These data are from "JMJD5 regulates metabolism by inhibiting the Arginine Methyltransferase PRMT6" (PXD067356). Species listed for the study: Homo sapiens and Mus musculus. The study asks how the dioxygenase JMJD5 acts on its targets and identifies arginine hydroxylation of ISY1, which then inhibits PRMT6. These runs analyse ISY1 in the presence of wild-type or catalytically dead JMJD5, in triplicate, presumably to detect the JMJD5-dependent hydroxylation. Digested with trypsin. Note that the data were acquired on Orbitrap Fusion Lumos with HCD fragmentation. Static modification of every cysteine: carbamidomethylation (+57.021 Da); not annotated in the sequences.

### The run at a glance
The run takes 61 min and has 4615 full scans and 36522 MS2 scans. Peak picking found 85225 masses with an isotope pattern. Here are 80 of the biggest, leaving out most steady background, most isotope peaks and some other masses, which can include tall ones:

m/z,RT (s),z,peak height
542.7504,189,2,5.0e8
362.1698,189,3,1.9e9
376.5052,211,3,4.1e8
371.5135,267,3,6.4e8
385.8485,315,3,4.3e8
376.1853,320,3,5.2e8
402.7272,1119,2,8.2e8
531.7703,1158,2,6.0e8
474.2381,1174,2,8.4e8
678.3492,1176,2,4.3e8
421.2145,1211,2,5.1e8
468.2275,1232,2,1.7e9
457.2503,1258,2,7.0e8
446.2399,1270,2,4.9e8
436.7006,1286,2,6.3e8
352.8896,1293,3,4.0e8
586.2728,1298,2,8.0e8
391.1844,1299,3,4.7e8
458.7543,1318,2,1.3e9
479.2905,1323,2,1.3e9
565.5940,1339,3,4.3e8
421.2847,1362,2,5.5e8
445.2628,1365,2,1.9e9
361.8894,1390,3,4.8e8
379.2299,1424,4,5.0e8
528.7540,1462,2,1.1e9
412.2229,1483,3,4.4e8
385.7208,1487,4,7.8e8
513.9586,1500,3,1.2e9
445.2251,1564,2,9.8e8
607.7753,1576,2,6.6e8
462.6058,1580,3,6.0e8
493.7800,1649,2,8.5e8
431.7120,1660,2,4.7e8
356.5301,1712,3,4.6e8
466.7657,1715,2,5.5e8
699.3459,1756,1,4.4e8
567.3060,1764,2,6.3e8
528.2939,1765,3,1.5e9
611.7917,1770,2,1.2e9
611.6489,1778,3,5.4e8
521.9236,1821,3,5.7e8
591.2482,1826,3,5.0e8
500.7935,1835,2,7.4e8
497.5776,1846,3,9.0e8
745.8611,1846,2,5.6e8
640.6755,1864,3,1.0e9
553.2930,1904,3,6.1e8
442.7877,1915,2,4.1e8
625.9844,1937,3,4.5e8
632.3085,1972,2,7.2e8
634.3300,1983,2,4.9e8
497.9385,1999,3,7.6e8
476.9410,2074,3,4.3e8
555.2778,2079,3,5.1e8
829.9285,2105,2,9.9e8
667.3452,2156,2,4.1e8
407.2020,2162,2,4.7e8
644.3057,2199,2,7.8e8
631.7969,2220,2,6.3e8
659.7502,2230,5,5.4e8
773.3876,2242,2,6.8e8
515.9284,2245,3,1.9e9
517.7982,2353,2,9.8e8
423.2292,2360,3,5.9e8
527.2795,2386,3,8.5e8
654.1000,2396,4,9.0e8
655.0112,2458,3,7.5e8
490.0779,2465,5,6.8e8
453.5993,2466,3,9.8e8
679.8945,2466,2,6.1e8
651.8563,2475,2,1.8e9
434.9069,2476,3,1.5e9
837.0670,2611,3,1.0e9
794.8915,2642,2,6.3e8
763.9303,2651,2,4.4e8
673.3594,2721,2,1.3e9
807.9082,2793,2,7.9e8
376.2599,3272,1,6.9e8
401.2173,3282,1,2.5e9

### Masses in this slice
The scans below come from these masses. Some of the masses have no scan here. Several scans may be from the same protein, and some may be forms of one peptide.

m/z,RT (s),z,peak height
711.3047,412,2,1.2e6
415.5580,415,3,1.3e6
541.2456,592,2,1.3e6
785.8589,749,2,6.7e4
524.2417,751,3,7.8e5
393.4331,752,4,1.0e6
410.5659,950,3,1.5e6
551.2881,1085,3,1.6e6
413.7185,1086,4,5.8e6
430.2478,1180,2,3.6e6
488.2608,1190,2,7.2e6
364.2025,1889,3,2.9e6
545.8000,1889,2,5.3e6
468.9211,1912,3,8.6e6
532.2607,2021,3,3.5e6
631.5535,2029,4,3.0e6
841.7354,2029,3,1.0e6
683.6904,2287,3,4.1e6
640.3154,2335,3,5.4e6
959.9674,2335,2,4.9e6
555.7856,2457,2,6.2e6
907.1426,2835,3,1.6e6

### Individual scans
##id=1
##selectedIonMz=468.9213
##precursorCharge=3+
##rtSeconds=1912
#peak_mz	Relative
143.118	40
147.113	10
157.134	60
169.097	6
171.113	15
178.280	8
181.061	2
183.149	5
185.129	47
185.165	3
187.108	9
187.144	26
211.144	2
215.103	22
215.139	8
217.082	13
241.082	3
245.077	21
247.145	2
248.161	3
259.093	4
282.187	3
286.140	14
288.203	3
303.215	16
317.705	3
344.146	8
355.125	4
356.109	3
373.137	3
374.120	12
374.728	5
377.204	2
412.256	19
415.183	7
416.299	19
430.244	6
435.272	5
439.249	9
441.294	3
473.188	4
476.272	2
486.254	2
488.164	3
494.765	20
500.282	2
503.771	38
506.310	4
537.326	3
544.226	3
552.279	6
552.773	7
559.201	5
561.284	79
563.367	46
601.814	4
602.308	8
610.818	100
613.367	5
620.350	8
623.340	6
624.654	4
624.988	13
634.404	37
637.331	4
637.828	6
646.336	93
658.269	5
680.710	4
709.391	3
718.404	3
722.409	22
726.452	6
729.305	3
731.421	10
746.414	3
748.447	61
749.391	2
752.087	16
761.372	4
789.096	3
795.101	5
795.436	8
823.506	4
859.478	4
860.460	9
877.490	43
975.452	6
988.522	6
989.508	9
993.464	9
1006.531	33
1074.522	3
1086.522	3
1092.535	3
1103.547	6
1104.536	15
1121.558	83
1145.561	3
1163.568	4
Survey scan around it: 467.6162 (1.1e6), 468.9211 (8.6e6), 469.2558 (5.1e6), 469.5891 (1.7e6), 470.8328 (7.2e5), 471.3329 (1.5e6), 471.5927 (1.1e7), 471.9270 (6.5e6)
Proposed peptides:
1) IAVDEENAFLRK | very strong
Annotated peaks: 143.118 is internal AV-CO, 147.113 is y1, 157.134 is a2, 171.113 is internal AV, 185.129 is b2, 187.108 is internal VD-CO, 215.103 is internal VD, 217.082 is internal DE-CO, 241.082 is internal EE-H2O, 245.077 is internal DE, 259.093 is internal EE, 282.187 is y4++, 286.140 is internal AVD, 303.215 is y2, 317.705 is y5++, 344.146 is internal VDE, 355.125 is internal EEN-H2O, 356.109 is internal DEE-H2O, 373.137 is internal EEN, 374.120 is internal DEE, 374.728 is y6++, 415.183 is internal AVDE, 416.299 is y3, 430.244 is y7-H2O++, 439.249 is y7++, 473.188 is internal VDEE, 488.164 is internal DEEN, 494.765 is y8-H2O++, 503.771 is y8++, 552.279 is y9-H2O++, 552.773 is y9-NH3++, 561.284 is y9++, 563.367 is y4, 601.814 is y10-H2O++, 602.308 is y10-NH3++, 610.818 is y10++, 634.404 is y5, 637.331 is y11-H2O++, 637.828 is y11-NH3++, 646.336 is y11++, 731.421 is y6-NH3, 748.447 is y6, 859.478 is y7-H2O, 860.460 is y7-NH3, 877.490 is y7, 988.522 is y8-H2O, 989.508 is y8-NH3, 1006.531 is y8, 1103.547 is y9-H2O, 1104.536 is y9-NH3, 1121.558 is y9
Another precursor seems to contribute: TIVFVETK (2+), giving 215.139 is b2, 248.161 is y2, 377.204 is y3, 476.272 is y4, 623.340 is y5, 722.409 is y6

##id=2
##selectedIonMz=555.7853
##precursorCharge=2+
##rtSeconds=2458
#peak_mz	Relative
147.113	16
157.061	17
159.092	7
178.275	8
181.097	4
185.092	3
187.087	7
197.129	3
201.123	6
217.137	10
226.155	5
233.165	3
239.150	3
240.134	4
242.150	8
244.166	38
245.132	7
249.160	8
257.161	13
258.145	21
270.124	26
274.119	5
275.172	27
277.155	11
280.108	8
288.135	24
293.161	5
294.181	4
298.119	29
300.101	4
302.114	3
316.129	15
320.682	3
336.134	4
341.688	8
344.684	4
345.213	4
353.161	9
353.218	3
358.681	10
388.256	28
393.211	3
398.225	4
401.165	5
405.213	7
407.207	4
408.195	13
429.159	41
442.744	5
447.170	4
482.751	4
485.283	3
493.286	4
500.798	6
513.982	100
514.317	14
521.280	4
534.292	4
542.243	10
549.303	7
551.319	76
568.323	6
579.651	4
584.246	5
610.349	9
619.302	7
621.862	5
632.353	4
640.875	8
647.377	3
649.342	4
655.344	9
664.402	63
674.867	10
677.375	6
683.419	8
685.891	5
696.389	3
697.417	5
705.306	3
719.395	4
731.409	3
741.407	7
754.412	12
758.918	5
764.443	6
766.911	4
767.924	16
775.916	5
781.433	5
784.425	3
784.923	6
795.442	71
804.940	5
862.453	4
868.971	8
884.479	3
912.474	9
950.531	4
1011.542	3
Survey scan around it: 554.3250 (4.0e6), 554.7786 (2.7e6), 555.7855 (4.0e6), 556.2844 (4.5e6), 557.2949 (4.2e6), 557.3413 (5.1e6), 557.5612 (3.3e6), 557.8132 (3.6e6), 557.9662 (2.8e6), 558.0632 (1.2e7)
Proposed peptides:
1) EWMLYIQK | very strong
Annotated peaks: 147.113 is y1, 159.092 is imm W, 217.137 is internal ML-CO, 242.150 is internal IQ, 245.132 is internal ML, 249.160 is internal LY-CO, 257.161 is y2-H2O, 258.145 is y2-NH3, 275.172 is y2, 277.155 is internal LY, 288.135 is a2, 298.119 is b2-H2O, 316.129 is b2, 388.256 is y3, 398.225 is y6++, 405.213 is internal YIQ, 408.195 is internal MLY, 429.159 is b3-H2O, 447.170 is b3, 482.751 is y7-NH3++, 521.280 is internal MLYI, 534.292 is y4-NH3, 542.243 is b4-H2O, 551.319 is y4, 647.377 is y5-NH3, 664.402 is y5, 705.306 is b5-H2O, 795.442 is y6

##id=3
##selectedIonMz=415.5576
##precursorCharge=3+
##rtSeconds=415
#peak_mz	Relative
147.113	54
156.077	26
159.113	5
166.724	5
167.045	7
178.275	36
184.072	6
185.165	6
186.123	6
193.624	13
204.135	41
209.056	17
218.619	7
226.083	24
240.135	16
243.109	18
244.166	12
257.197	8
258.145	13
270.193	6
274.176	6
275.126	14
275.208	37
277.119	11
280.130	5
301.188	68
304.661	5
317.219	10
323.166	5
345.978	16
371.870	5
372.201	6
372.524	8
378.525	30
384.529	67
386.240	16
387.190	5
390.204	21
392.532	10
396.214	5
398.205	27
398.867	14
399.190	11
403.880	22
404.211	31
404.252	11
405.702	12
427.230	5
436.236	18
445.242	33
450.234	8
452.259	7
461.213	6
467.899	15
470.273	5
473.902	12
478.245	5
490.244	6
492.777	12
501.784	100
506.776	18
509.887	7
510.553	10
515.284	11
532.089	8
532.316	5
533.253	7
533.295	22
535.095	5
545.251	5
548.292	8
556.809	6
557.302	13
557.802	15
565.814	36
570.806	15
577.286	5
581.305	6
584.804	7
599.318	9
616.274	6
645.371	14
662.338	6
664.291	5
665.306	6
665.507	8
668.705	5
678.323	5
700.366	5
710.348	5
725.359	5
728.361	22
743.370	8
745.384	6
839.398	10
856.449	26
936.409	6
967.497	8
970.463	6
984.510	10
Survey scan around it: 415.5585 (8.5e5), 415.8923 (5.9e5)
Proposed peptides:
1) NQLRAEEEKK | very strong
Annotated peaks: 147.113 is y1, 193.624 is y3-H2O++, 226.083 is b2-NH3, 243.109 is b2, 257.197 is y2-H2O, 258.145 is y4-H2O++, 275.208 is y2, 386.240 is y3-H2O, 387.190 is internal EEK, 404.252 is y3, 436.236 is y7-H2O++, 445.242 is y7++, 470.273 is internal LRAE, 492.777 is y8-H2O++, 501.784 is y8++, 515.284 is y4-H2O, 533.295 is y4, 556.809 is y9-H2O++, 557.302 is y9-NH3++, 557.802 is y9-NH3++ isotope, 565.814 is y9++, 662.338 is y5, 970.463 is b8

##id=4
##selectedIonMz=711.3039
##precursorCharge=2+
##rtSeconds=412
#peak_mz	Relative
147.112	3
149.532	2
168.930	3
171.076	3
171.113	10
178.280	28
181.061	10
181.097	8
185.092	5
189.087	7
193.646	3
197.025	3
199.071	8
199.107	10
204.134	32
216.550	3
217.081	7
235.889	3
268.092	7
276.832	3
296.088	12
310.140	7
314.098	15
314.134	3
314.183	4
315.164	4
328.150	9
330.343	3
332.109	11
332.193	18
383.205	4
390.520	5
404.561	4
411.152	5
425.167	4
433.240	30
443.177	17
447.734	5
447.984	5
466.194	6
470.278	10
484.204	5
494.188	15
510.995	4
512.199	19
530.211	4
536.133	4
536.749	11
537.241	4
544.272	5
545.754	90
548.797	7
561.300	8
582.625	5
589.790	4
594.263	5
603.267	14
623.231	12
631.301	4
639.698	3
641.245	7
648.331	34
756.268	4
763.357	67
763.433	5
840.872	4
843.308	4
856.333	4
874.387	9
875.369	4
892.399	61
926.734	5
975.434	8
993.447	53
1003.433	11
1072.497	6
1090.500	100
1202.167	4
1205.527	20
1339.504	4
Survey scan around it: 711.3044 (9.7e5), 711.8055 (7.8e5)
Proposed peptides:
1) ESDPTEDSQTQGK | very strong
Annotated peaks: 147.112 is y1, 171.113 is internal PT-CO, 181.097 is internal PT-H2O, 189.087 is a2, 199.071 is b2-H2O, 199.107 is internal PT, 204.134 is y2, 217.081 is b2, 310.140 is internal PTE-H2O, 314.098 is b3-H2O, 314.134 is internal DPT, 314.183 is y3-H2O, 315.164 is y3-NH3, 328.150 is internal PTE, 332.109 is b3, 332.193 is y3, 411.152 is b4-H2O, 433.240 is y4, 443.177 is internal DPTE, 512.199 is b5-H2O, 530.211 is b5, 536.749 is y10-H2O++, 537.241 is y10-NH3++, 544.272 is y5-NH3, 545.754 is y10++, 561.300 is y5, 594.263 is y11-H2O++, 603.267 is y11++, 631.301 is y6-NH3, 641.245 is b6-H2O, 648.331 is y6, 756.268 is b7-H2O, 763.357 is y7, 843.308 is b8-H2O, 874.387 is y8-H2O, 875.369 is y8-NH3, 892.399 is y8, 975.434 is y9-H2O, 993.447 is y9, 1072.497 is y10-H2O, 1090.500 is y10, 1205.527 is y11

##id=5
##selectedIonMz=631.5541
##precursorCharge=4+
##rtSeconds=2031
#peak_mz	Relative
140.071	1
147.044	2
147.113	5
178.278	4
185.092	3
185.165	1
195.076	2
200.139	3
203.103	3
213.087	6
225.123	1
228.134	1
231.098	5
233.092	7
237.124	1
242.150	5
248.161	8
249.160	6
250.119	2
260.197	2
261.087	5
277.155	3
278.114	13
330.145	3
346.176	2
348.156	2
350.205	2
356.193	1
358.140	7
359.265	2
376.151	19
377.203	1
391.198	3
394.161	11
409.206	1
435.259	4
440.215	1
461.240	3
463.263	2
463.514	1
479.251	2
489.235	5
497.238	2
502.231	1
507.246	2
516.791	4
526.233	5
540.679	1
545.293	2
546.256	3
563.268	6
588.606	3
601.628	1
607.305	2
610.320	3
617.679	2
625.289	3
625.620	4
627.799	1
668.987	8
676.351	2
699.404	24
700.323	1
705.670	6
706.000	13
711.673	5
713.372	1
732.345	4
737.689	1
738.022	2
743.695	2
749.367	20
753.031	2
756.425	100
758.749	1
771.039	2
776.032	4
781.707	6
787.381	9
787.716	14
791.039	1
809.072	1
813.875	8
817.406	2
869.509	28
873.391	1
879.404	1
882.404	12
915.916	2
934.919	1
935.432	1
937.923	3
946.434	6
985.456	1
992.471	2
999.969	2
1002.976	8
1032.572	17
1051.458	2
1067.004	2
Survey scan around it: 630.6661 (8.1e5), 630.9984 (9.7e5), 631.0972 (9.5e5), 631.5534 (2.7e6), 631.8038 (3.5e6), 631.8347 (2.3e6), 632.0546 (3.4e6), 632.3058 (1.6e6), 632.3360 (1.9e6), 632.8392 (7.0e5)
Proposed peptides:
1) YNLQLQHYCERDNLIGEETK | very strong
Annotated peaks: 147.113 is y1, 248.161 is y2, 250.119 is a2, 261.087 is b2-NH3, 278.114 is b2, 356.193 is internal NLQ, 377.203 is y3, 391.198 is b3, 502.231 is b4-NH3, 563.268 is y5, 588.606 is y14+++, 668.987 is y16+++, 676.351 is y6, 711.673 is y17+++, 732.345 is y12++, 749.367 is y18+++, 787.381 is y19+++, 787.716 is y19+++ isotope, 813.875 is y13++, 882.404 is y14++, 915.916 is b14-NH3++, 937.923 is y15-NH3++, 946.434 is y15++, 1002.976 is y16++, 1067.004 is y17++
Another precursor seems to contribute: ETYLGPNEVLK (2+), giving 231.098 is b2, 260.197 is y2, 359.265 is y3, 394.161 is b3, 507.246 is b4, 699.404 is y6, 756.425 is y7, 869.509 is y8, 1032.572 is y9

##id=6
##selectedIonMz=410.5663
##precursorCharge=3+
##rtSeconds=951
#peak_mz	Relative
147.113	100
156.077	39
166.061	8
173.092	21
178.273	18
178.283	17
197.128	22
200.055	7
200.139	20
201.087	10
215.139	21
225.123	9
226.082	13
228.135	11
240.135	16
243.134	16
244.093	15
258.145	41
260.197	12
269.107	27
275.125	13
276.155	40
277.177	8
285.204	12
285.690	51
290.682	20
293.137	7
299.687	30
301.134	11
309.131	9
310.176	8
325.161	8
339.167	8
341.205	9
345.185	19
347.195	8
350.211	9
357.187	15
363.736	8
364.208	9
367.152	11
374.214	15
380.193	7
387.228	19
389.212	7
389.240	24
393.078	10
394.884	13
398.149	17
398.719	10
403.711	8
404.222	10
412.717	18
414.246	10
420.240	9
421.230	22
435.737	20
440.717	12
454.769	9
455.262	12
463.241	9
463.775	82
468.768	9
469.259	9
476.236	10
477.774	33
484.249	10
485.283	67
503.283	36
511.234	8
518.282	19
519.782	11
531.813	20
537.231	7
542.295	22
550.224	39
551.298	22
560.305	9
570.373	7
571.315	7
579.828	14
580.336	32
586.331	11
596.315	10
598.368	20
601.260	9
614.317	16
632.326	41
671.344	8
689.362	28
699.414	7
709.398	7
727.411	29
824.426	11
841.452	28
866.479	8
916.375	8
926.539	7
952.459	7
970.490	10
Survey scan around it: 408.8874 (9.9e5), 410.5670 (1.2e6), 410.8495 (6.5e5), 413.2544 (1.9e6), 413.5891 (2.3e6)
Proposed peptides:
1) AERKIENLEK | very strong
Annotated peaks: 147.113 is y1, 173.092 is a2, 201.087 is b2, 258.145 is y2-H2O, 276.155 is y2, 290.682 is b5-H2O++, 299.687 is b5++, 357.187 is b3, 364.208 is b6++, 389.240 is y3, 412.717 is b7-NH3++, 414.246 is internal ERK, 421.230 is b7++, 468.768 is b8-H2O++, 469.259 is b8-NH3++, 477.774 is b8++, 485.283 is b4, 503.283 is y4, 542.295 is b9++, 570.373 is a5, 571.315 is y9-NH3++, 579.828 is y9++, 598.368 is b5, 614.317 is y5-H2O, 632.326 is y5, 699.414 is a6, 709.398 is b6-H2O, 727.411 is b6, 824.426 is b7-NH3, 841.452 is b7

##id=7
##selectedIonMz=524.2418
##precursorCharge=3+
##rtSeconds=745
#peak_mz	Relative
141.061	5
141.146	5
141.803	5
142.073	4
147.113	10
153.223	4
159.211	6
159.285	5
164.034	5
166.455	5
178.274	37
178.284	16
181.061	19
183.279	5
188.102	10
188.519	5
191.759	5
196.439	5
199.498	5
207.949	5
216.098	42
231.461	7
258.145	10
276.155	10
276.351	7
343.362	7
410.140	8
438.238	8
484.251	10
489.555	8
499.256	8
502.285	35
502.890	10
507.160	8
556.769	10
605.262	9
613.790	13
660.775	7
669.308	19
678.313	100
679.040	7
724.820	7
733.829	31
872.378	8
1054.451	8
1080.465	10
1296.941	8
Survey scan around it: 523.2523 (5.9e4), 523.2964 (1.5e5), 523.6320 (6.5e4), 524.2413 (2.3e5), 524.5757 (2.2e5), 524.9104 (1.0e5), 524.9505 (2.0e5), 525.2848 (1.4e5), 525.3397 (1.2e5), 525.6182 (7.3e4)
Proposed peptides:
1) SQENDELRDAHEK | very strong
Annotated peaks: 147.113 is y1, 188.102 is a2, 216.098 is b2, 258.145 is y2-H2O, 276.155 is y2, 484.251 is y4, 499.256 is y8++, 556.769 is y9++, 613.790 is y10++, 669.308 is y11-H2O++, 678.313 is y11++, 733.829 is y12-NH3++

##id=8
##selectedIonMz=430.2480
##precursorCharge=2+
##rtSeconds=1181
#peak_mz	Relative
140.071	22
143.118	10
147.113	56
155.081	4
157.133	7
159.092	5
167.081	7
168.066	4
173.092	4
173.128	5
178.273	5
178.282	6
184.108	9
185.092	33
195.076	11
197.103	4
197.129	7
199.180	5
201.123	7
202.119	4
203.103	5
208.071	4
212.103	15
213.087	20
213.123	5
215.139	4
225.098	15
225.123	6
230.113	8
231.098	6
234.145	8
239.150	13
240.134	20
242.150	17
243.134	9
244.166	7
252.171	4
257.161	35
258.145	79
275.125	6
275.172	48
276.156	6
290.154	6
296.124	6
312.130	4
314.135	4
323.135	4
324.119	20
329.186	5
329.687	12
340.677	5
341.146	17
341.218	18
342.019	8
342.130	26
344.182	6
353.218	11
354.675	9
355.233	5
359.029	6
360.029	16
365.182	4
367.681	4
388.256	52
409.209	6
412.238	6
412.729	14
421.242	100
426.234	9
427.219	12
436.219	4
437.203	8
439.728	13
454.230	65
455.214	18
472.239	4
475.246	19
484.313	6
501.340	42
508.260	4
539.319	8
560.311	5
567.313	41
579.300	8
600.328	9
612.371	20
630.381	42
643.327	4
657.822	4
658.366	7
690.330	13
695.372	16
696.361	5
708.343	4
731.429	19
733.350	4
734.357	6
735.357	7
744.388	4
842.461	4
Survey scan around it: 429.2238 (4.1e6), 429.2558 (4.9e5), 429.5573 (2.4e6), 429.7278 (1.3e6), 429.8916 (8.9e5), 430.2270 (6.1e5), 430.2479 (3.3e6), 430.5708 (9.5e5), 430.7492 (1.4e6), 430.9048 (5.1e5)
Proposed peptides:
1) QTELIQK | very strong
Annotated peaks: 147.113 is y1, 202.119 is a2, 203.103 is internal TE-CO, 212.103 is b2-H2O, 213.087 is b2-NH3, 215.139 is internal EL-CO, 225.123 is internal EL-H2O, 230.113 is b2, 231.098 is internal TE, 242.150 is internal IQ, 243.134 is internal EL, 257.161 is y2-H2O, 258.145 is y2-NH3, 275.172 is y2, 341.146 is b3-H2O, 342.130 is b3-NH3, 344.182 is internal TEL, 355.233 is internal LIQ, 388.256 is y3, 421.242 is parent-H2O++, 454.230 is b4-H2O, 455.214 is b4-NH3, 472.239 is b4, 484.313 is y4-NH3, 501.340 is y4, 567.313 is b5-H2O, 612.371 is y5-H2O, 630.381 is y5, 695.372 is b6-H2O, 696.361 is b6-NH3, 731.429 is y6

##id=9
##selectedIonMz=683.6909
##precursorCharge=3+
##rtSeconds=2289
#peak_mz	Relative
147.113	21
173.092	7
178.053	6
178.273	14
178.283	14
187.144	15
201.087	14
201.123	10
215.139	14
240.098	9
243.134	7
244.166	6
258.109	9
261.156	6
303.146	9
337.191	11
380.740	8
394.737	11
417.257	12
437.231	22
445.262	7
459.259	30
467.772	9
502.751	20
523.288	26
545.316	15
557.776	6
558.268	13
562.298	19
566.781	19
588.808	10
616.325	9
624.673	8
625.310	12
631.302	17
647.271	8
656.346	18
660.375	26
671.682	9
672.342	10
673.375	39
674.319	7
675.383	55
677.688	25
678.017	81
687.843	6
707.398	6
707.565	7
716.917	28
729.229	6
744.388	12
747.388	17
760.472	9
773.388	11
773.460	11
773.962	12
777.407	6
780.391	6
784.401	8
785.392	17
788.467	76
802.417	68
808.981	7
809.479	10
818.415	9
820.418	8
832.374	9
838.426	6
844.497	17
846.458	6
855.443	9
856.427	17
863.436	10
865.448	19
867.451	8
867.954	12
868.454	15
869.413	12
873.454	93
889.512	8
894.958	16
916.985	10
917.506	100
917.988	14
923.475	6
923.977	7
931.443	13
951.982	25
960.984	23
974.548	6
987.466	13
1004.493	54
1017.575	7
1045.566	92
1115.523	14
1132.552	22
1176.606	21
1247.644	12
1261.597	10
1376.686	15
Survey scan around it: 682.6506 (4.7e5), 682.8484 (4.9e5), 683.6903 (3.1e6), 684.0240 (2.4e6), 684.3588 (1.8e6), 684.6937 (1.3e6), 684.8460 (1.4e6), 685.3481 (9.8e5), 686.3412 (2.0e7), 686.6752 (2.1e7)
Proposed peptides:
1) YRLELLEQMAEQQRNK | very strong
Annotated peaks: 147.113 is y1, 173.092 is internal AE-CO, 201.087 is internal AE, 215.139 is internal LE-CO, 240.098 is internal EQ-H2O, 243.134 is internal LE, 258.109 is internal EQ, 261.156 is y2, 303.146 is b2-NH3, 337.191 is y5++, 394.737 is b6++, 417.257 is y3, 437.231 is y7++, 459.259 is b7++, 502.751 is y8++, 523.288 is b8++, 545.316 is y4, 557.776 is y9-H2O++, 558.268 is y9-NH3++, 562.298 is b4, 566.781 is y9++, 588.808 is b9++, 631.302 is y10++, 656.346 is y5-NH3, 673.375 is y5, 675.383 is b5, 677.688 is parent-H2O+++, 678.017 is parent-NH3+++, 687.843 is y11++, 744.388 is y12++, 760.472 is a6, 784.401 is y6-H2O, 785.392 is y6-NH3, 788.467 is b6, 802.417 is y6, 855.443 is y7-H2O, 856.427 is y7-NH3, 865.448 is y14++, 873.454 is y7, 889.512 is a7, 894.958 is b14++, 917.506 is b7, 951.982 is b15++, 987.466 is y8-NH3, 1004.493 is y8, 1017.575 is a8, 1045.566 is b8, 1115.523 is y9-NH3, 1132.552 is y9, 1176.606 is b9, 1247.644 is b10, 1261.597 is y10, 1376.686 is b11

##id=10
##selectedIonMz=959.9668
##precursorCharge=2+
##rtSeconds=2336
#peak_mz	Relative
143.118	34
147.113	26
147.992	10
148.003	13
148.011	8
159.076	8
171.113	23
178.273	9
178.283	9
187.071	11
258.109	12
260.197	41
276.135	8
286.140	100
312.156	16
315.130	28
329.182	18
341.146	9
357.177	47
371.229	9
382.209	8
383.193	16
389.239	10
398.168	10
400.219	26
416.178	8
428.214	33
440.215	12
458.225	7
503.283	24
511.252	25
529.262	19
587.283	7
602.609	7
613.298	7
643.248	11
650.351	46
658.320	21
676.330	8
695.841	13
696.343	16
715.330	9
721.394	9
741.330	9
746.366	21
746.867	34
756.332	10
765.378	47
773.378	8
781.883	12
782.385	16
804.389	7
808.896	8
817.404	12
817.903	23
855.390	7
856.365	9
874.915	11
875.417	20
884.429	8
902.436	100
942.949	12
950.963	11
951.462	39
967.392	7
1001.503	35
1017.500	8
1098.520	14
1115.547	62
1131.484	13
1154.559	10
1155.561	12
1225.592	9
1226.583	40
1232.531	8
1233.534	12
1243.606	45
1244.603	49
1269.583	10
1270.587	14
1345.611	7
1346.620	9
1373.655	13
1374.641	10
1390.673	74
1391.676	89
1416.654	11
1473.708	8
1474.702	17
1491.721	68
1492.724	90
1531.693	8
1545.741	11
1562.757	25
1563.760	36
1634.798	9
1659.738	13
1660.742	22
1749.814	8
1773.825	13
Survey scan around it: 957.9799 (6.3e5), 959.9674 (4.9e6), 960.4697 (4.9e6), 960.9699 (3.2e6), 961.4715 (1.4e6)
Proposed peptides:
1) GLDAATFQNVHDFNELK | very strong
Annotated peaks: 143.118 is a2, 147.113 is y1, 159.076 is internal DA-CO, 171.113 is b2, 187.071 is internal DA, 258.109 is internal DAA, 260.197 is y2, 276.135 is internal FQ, 286.140 is b3, 329.182 is a4, 357.177 is b4, 371.229 is y3-H2O, 389.239 is y3, 400.219 is a5, 428.214 is b5, 503.283 is y4, 511.252 is b6-H2O, 529.262 is b6, 613.298 is y10-H2O++, 650.351 is y5, 658.320 is b7-H2O, 676.330 is b7, 695.841 is y11++, 696.343 is y11++ isotope, 746.366 is y12++, 746.867 is y12++ isotope, 765.378 is y6, 781.883 is y13++, 782.385 is y13++ isotope, 804.389 is b8, 808.896 is y14-NH3++, 817.404 is y14++, 817.903 is y14++ isotope, 874.915 is y15++, 875.417 is y15++ isotope, 884.429 is y7-H2O, 902.436 is y7, 950.963 is parent-H2O++, 951.462 is parent-NH3++, 1001.503 is y8, 1017.500 is b10, 1098.520 is y9-NH3, 1115.547 is y9, 1154.559 is b11, 1155.561 is b11 isotope, 1225.592 is y10-H2O, 1226.583 is y10-NH3, 1243.606 is y10, 1244.603 is y10 isotope, 1269.583 is b12, 1270.587 is b12 isotope, 1373.655 is y11-NH3, 1390.673 is y11, 1391.676 is y11 isotope, 1416.654 is b13, 1473.708 is y12-H2O, 1474.702 is y12-NH3, 1491.721 is y12, 1492.724 is y12 isotope, 1545.741 is y13-NH3, 1562.757 is y13, 1563.760 is y13 isotope, 1659.738 is b15, 1660.742 is b15 isotope

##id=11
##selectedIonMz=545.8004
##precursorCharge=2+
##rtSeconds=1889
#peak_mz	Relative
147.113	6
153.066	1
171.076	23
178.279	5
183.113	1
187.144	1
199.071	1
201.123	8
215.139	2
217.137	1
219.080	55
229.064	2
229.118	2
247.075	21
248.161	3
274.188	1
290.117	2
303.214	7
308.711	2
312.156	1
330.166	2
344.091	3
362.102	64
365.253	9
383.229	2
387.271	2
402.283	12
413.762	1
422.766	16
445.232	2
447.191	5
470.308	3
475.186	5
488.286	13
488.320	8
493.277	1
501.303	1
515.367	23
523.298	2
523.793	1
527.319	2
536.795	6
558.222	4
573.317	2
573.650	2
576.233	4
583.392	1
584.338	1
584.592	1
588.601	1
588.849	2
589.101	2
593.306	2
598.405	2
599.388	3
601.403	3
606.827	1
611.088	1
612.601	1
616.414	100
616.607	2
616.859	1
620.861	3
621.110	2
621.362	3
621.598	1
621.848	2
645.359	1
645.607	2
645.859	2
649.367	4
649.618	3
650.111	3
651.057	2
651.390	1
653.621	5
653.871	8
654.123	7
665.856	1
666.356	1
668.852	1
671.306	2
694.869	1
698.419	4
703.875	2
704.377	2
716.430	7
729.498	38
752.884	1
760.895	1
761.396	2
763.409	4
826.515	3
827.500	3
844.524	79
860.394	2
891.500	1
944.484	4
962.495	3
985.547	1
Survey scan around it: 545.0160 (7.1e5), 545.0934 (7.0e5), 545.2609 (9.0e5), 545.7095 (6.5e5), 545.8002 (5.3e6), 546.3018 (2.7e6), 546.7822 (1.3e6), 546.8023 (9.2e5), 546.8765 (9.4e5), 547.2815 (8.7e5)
Proposed peptides:
1) DMDITLVRK | very strong
Annotated peaks: 147.113 is y1, 187.144 is internal IT-CO, 201.123 is internal DI-CO, 215.139 is internal IT, 219.080 is a2, 229.064 is b2-H2O, 229.118 is internal DI, 247.075 is b2, 303.214 is y2, 308.711 is y5++, 312.156 is internal DIT-H2O, 330.166 is internal DIT, 344.091 is b3-H2O, 362.102 is b3, 365.253 is y6++, 402.283 is y3, 413.762 is y7-H2O++, 422.766 is y7++, 447.191 is a4, 470.308 is internal TLVR, 475.186 is b4, 488.286 is y8++, 515.367 is y4, 536.795 is parent-H2O++, 558.222 is b5-H2O, 576.233 is b5, 598.405 is y5-H2O, 599.388 is y5-NH3, 616.414 is y5, 671.306 is b6-H2O, 729.498 is y6, 826.515 is y7-H2O, 827.500 is y7-NH3, 844.524 is y7, 944.484 is b8

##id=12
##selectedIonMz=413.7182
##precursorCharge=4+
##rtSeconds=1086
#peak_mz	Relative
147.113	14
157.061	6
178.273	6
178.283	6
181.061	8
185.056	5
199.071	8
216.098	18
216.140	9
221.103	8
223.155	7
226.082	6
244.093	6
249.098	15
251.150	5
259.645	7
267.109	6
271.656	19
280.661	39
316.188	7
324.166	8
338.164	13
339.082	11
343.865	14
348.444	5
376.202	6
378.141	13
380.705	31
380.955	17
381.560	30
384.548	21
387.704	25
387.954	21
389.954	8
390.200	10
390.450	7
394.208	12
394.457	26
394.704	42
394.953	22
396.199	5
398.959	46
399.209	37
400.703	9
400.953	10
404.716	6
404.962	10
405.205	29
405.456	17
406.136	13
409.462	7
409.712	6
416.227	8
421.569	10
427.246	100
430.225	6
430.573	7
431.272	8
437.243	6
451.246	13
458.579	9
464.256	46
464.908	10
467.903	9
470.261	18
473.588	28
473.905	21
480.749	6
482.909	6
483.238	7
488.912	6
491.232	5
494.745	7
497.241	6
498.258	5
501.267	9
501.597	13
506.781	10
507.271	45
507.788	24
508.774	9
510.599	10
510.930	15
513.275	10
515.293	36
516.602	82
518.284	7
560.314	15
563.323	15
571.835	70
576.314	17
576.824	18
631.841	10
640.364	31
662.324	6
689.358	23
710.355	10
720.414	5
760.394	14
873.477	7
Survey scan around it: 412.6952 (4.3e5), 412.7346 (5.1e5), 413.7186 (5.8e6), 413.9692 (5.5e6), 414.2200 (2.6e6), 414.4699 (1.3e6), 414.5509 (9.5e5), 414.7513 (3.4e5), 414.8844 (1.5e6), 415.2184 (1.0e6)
Proposed peptides:
1) NEEHIRLAEERQK | very strong
Annotated peaks: 147.113 is y1, 216.098 is a2, 216.140 is y3++, 226.082 is b2-H2O, 244.093 is b2, 271.656 is y4-H2O++, 280.661 is y4++, 343.865 is y8+++, 380.705 is y6++, 381.560 is y9+++, 409.462 is parent-NH3++++, 409.712 is parent-NH3++++ isotope, 427.246 is y10+++, 431.272 is y3, 437.243 is y7++, 470.261 is y11+++, 506.781 is y8-NH3++, 513.275 is y12+++, 515.293 is y8++, 560.314 is y4, 563.323 is y9-NH3++, 571.835 is y9++, 640.364 is y10++, 689.358 is y5, 760.394 is y6, 873.477 is y7

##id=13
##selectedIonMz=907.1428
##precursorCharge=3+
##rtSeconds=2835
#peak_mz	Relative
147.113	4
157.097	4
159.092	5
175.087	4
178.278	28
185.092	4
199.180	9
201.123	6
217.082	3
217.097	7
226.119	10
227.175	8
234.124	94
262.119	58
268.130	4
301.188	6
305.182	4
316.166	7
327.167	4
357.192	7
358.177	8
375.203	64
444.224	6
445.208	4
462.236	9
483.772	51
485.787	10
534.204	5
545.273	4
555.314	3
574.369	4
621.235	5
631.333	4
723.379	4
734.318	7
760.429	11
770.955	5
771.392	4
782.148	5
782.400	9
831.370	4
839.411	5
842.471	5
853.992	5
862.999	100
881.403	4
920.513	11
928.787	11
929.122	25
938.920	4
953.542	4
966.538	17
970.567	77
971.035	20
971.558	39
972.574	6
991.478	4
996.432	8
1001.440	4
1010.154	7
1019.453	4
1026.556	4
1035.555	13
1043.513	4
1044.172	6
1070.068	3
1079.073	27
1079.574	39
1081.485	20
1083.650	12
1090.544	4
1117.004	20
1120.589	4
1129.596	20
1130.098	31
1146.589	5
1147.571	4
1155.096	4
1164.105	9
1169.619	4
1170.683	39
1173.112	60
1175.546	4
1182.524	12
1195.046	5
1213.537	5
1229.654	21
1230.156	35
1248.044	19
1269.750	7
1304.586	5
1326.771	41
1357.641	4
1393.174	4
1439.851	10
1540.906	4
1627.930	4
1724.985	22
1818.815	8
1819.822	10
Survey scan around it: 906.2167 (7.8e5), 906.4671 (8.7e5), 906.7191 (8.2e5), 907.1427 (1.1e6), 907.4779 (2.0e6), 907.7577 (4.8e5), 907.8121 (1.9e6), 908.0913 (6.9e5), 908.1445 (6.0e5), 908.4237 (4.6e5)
Proposed peptides:
1) NFLSTSETDPSTLGVSLPIGERLSAK | very strong
Annotated peaks: 147.113 is y1, 157.097 is internal GV, 185.092 is internal PS, 201.123 is y2-NH3, 217.082 is internal SE, 234.124 is a2, 262.119 is b2, 305.182 is y3, 357.192 is b3-H2O, 358.177 is b3-NH3, 375.203 is b3, 444.224 is b4-H2O, 445.208 is b4-NH3, 462.236 is b4, 485.787 is y9++, 545.273 is b5-H2O, 555.314 is internal PSTLGV, 574.369 is y5, 760.429 is y7, 770.955 is y15++, 853.992 is y17-H2O++, 862.999 is y17++, 920.513 is y18++, 953.542 is y9-NH3, 970.567 is y9, 971.035 is y19++, 1026.556 is y20-H2O++, 1035.555 is y20++, 1070.068 is y21-H2O++, 1079.073 is y21++, 1079.574 is y21++ isotope, 1083.650 is y10, 1120.589 is y22-H2O++, 1129.596 is y22++, 1130.098 is y22++ isotope, 1164.105 is y23-H2O++, 1170.683 is y11, 1173.112 is y23++, 1229.654 is y24++, 1230.156 is y24++ isotope, 1269.750 is y12, 1326.771 is y13, 1439.851 is y14, 1540.906 is y15, 1627.930 is y16, 1724.985 is y17

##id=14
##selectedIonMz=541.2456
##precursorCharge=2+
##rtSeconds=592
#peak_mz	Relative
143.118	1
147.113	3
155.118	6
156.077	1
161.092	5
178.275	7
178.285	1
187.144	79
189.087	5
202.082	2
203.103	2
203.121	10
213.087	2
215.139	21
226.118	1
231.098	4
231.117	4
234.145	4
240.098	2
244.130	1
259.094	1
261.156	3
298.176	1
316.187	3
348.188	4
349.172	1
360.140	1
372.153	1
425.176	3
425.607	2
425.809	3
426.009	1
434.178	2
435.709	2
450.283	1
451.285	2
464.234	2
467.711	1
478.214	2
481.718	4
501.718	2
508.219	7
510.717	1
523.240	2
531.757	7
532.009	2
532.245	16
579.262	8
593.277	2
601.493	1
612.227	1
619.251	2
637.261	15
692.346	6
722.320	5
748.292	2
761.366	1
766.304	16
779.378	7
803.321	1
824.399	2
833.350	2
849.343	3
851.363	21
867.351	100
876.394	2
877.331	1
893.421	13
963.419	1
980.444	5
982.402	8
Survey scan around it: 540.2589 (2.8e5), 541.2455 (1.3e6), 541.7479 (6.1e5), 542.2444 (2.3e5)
Proposed peptides:
1) TLTEECSNK | very strong
Annotated peaks: 147.113 is y1, 187.144 is a2, 202.082 is internal SN, 203.103 is internal TE-CO, 213.087 is internal TE-H2O, 215.139 is b2, 231.098 is internal TE, 244.130 is y2-NH3, 259.094 is internal EE, 261.156 is y2, 298.176 is b3-H2O, 316.187 is b3, 348.188 is y3, 360.140 is internal TEE, 425.176 is y7-H2O++, 434.178 is y7++, 481.718 is y8-H2O++, 508.219 is y4, 532.245 is parent-H2O++, 619.251 is y5-H2O, 637.261 is y5, 748.292 is y6-H2O, 766.304 is y6, 803.321 is b7-H2O, 849.343 is y7-H2O, 867.351 is y7, 980.444 is y8
Another precursor seems to contribute: VMEEESTEK (2+), giving 231.117 is b2, 464.234 is y4, 593.277 is y5, 722.320 is y6, 851.363 is y7, 982.402 is y8

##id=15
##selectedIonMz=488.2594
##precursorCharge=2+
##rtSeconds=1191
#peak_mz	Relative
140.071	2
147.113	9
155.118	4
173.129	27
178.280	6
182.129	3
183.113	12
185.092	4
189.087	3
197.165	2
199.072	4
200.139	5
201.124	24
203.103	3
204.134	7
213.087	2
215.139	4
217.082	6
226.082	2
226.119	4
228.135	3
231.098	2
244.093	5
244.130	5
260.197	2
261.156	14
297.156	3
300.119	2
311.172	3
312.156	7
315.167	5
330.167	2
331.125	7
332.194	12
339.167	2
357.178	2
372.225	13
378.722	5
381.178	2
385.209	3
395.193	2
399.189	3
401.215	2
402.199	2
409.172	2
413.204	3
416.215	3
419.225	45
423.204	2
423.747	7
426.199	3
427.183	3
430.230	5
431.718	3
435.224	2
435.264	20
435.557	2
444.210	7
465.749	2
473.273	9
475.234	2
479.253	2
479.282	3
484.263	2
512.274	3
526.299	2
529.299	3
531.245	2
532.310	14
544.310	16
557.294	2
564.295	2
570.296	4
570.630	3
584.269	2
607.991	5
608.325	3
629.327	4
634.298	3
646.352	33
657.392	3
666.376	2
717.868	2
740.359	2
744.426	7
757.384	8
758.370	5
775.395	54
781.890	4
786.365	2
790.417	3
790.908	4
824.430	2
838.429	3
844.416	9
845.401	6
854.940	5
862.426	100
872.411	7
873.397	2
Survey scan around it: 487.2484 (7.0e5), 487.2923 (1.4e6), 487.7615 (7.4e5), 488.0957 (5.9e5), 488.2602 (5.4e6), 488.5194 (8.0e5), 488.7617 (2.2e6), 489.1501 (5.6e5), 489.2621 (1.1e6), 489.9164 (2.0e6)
Proposed peptides:
1) LSENISANK | very strong
Annotated peaks: 147.113 is y1, 173.129 is a2, 183.113 is b2-H2O, 189.087 is internal SE-CO, 199.072 is internal SE-H2O, 200.139 is internal NI-CO, 201.124 is b2, 217.082 is internal SE, 226.082 is internal EN-H2O, 228.135 is internal NI, 244.093 is internal EN, 244.130 is y2-NH3, 261.156 is y2, 312.156 is b3-H2O, 315.167 is y3-NH3, 330.167 is b3, 331.125 is internal SEN, 332.194 is y3, 339.167 is internal ENI-H2O, 357.178 is internal ENI, 401.215 is y4-H2O, 402.199 is y4-NH3, 416.215 is a4, 419.225 is y4, 423.204 is y8-NH3++, 426.199 is b4-H2O, 427.183 is b4-NH3, 431.718 is y8++, 444.210 is b4, 479.253 is parent-H2O++, 529.299 is a5, 532.310 is y5, 557.294 is b5, 629.327 is y6-NH3, 646.352 is y6, 757.384 is y7-H2O, 758.370 is y7-NH3, 775.395 is y7, 844.416 is y8-H2O, 845.401 is y8-NH3, 862.426 is y8

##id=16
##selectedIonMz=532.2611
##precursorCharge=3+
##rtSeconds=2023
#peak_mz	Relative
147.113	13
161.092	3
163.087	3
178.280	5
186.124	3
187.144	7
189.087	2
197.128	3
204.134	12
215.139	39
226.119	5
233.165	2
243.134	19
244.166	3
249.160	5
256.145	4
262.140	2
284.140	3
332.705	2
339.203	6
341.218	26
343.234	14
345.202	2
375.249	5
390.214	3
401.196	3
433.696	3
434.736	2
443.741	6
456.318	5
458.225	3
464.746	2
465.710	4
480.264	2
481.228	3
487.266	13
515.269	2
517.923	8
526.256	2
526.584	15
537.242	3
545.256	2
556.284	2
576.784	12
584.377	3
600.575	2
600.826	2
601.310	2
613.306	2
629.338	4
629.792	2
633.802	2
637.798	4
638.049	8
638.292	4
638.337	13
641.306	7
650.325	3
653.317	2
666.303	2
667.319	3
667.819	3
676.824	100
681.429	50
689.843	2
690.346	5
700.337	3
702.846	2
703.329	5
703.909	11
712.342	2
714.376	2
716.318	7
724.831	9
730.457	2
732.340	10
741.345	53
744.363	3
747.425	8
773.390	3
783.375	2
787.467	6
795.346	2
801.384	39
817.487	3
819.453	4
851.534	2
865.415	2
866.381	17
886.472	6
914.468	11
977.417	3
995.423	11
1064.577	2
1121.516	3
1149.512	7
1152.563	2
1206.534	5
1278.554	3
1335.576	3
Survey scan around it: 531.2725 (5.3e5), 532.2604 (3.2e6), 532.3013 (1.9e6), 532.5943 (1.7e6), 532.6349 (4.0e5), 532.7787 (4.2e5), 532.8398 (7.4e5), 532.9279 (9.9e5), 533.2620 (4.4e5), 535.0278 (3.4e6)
Proposed peptides:
1) LEAEMRTYNPWGK | very strong
Annotated peaks: 147.113 is y1, 186.124 is y2-H2O, 204.134 is y2, 215.139 is a2, 243.134 is b2, 256.145 is internal PW-CO, 284.140 is internal PW, 390.214 is y3, 487.266 is y4, 526.256 is parent-H2O+++, 526.584 is parent-NH3+++, 576.784 is y9++, 601.310 is y5, 641.306 is y10++, 667.819 is y11-H2O++, 676.824 is y11++, 712.342 is b6-H2O, 716.318 is b12-NH3++, 724.831 is b12++, 732.340 is y12-H2O++, 741.345 is y12++, 865.415 is y7, 1152.563 is y9

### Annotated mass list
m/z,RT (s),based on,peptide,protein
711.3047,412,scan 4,ESDPTEDSQTQGK,CNTLN
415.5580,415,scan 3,NQLRAEEEKK,CSPP1
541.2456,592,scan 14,TLTEECSNK,CNTLN
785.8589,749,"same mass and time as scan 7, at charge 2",SQENDELRDAHEK,CNTLN
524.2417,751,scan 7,SQENDELRDAHEK,CNTLN
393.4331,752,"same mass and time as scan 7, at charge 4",SQENDELRDAHEK,CNTLN
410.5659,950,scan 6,AERKIENLEK,CNTLN
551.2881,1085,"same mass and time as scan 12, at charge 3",NEEHIRLAEERQK,CSPP1
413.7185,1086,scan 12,NEEHIRLAEERQK,CSPP1
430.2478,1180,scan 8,QTELIQK,CNTLN
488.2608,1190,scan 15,LSENISANK,CNTLN
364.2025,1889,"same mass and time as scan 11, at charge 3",DMDITLVRK,CNTLN
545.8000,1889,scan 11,DMDITLVRK,CNTLN
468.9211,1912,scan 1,IAVDEENAFLRK,CNTLN
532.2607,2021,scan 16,LEAEMRTYNPWGK,CSPP1
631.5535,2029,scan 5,YNLQLQHYCERDNLIGEETK,CSPP1
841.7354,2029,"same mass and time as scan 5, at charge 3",YNLQLQHYCERDNLIGEETK,CSPP1
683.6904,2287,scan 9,YRLELLEQMAEQQRNK,CSPP1
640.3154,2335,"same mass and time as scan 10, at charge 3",GLDAATFQNVHDFNELK,CSPP1
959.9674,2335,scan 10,GLDAATFQNVHDFNELK,CSPP1
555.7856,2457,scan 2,EWMLYIQK,CNTLN
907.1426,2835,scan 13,NFLSTSETDPSTLGVSLPIGERLSAK,CSPP1

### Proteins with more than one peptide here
- Scans 1, 2, 4, 6, 7, 8, 11, 14 and 15: 9 peptides of Centlein (CNTLN, Q9NXG0). These scans cover residues 195-206, 314-329, 482-490, 534-543, 549-561, 905-917, 1180-1188 and 1361-1368 of its 1405 residues.
- Scans 3, 5, 9, 10, 12, 13 and 16: 7 peptides of Centrosome and spindle pole-associated protein 1 (CSPP1, Q1MSJ5). These scans cover residues 147-172, 423-438, 661-673, 832-844, 857-876, 928-937 and 1001-1017 of its 1256 residues.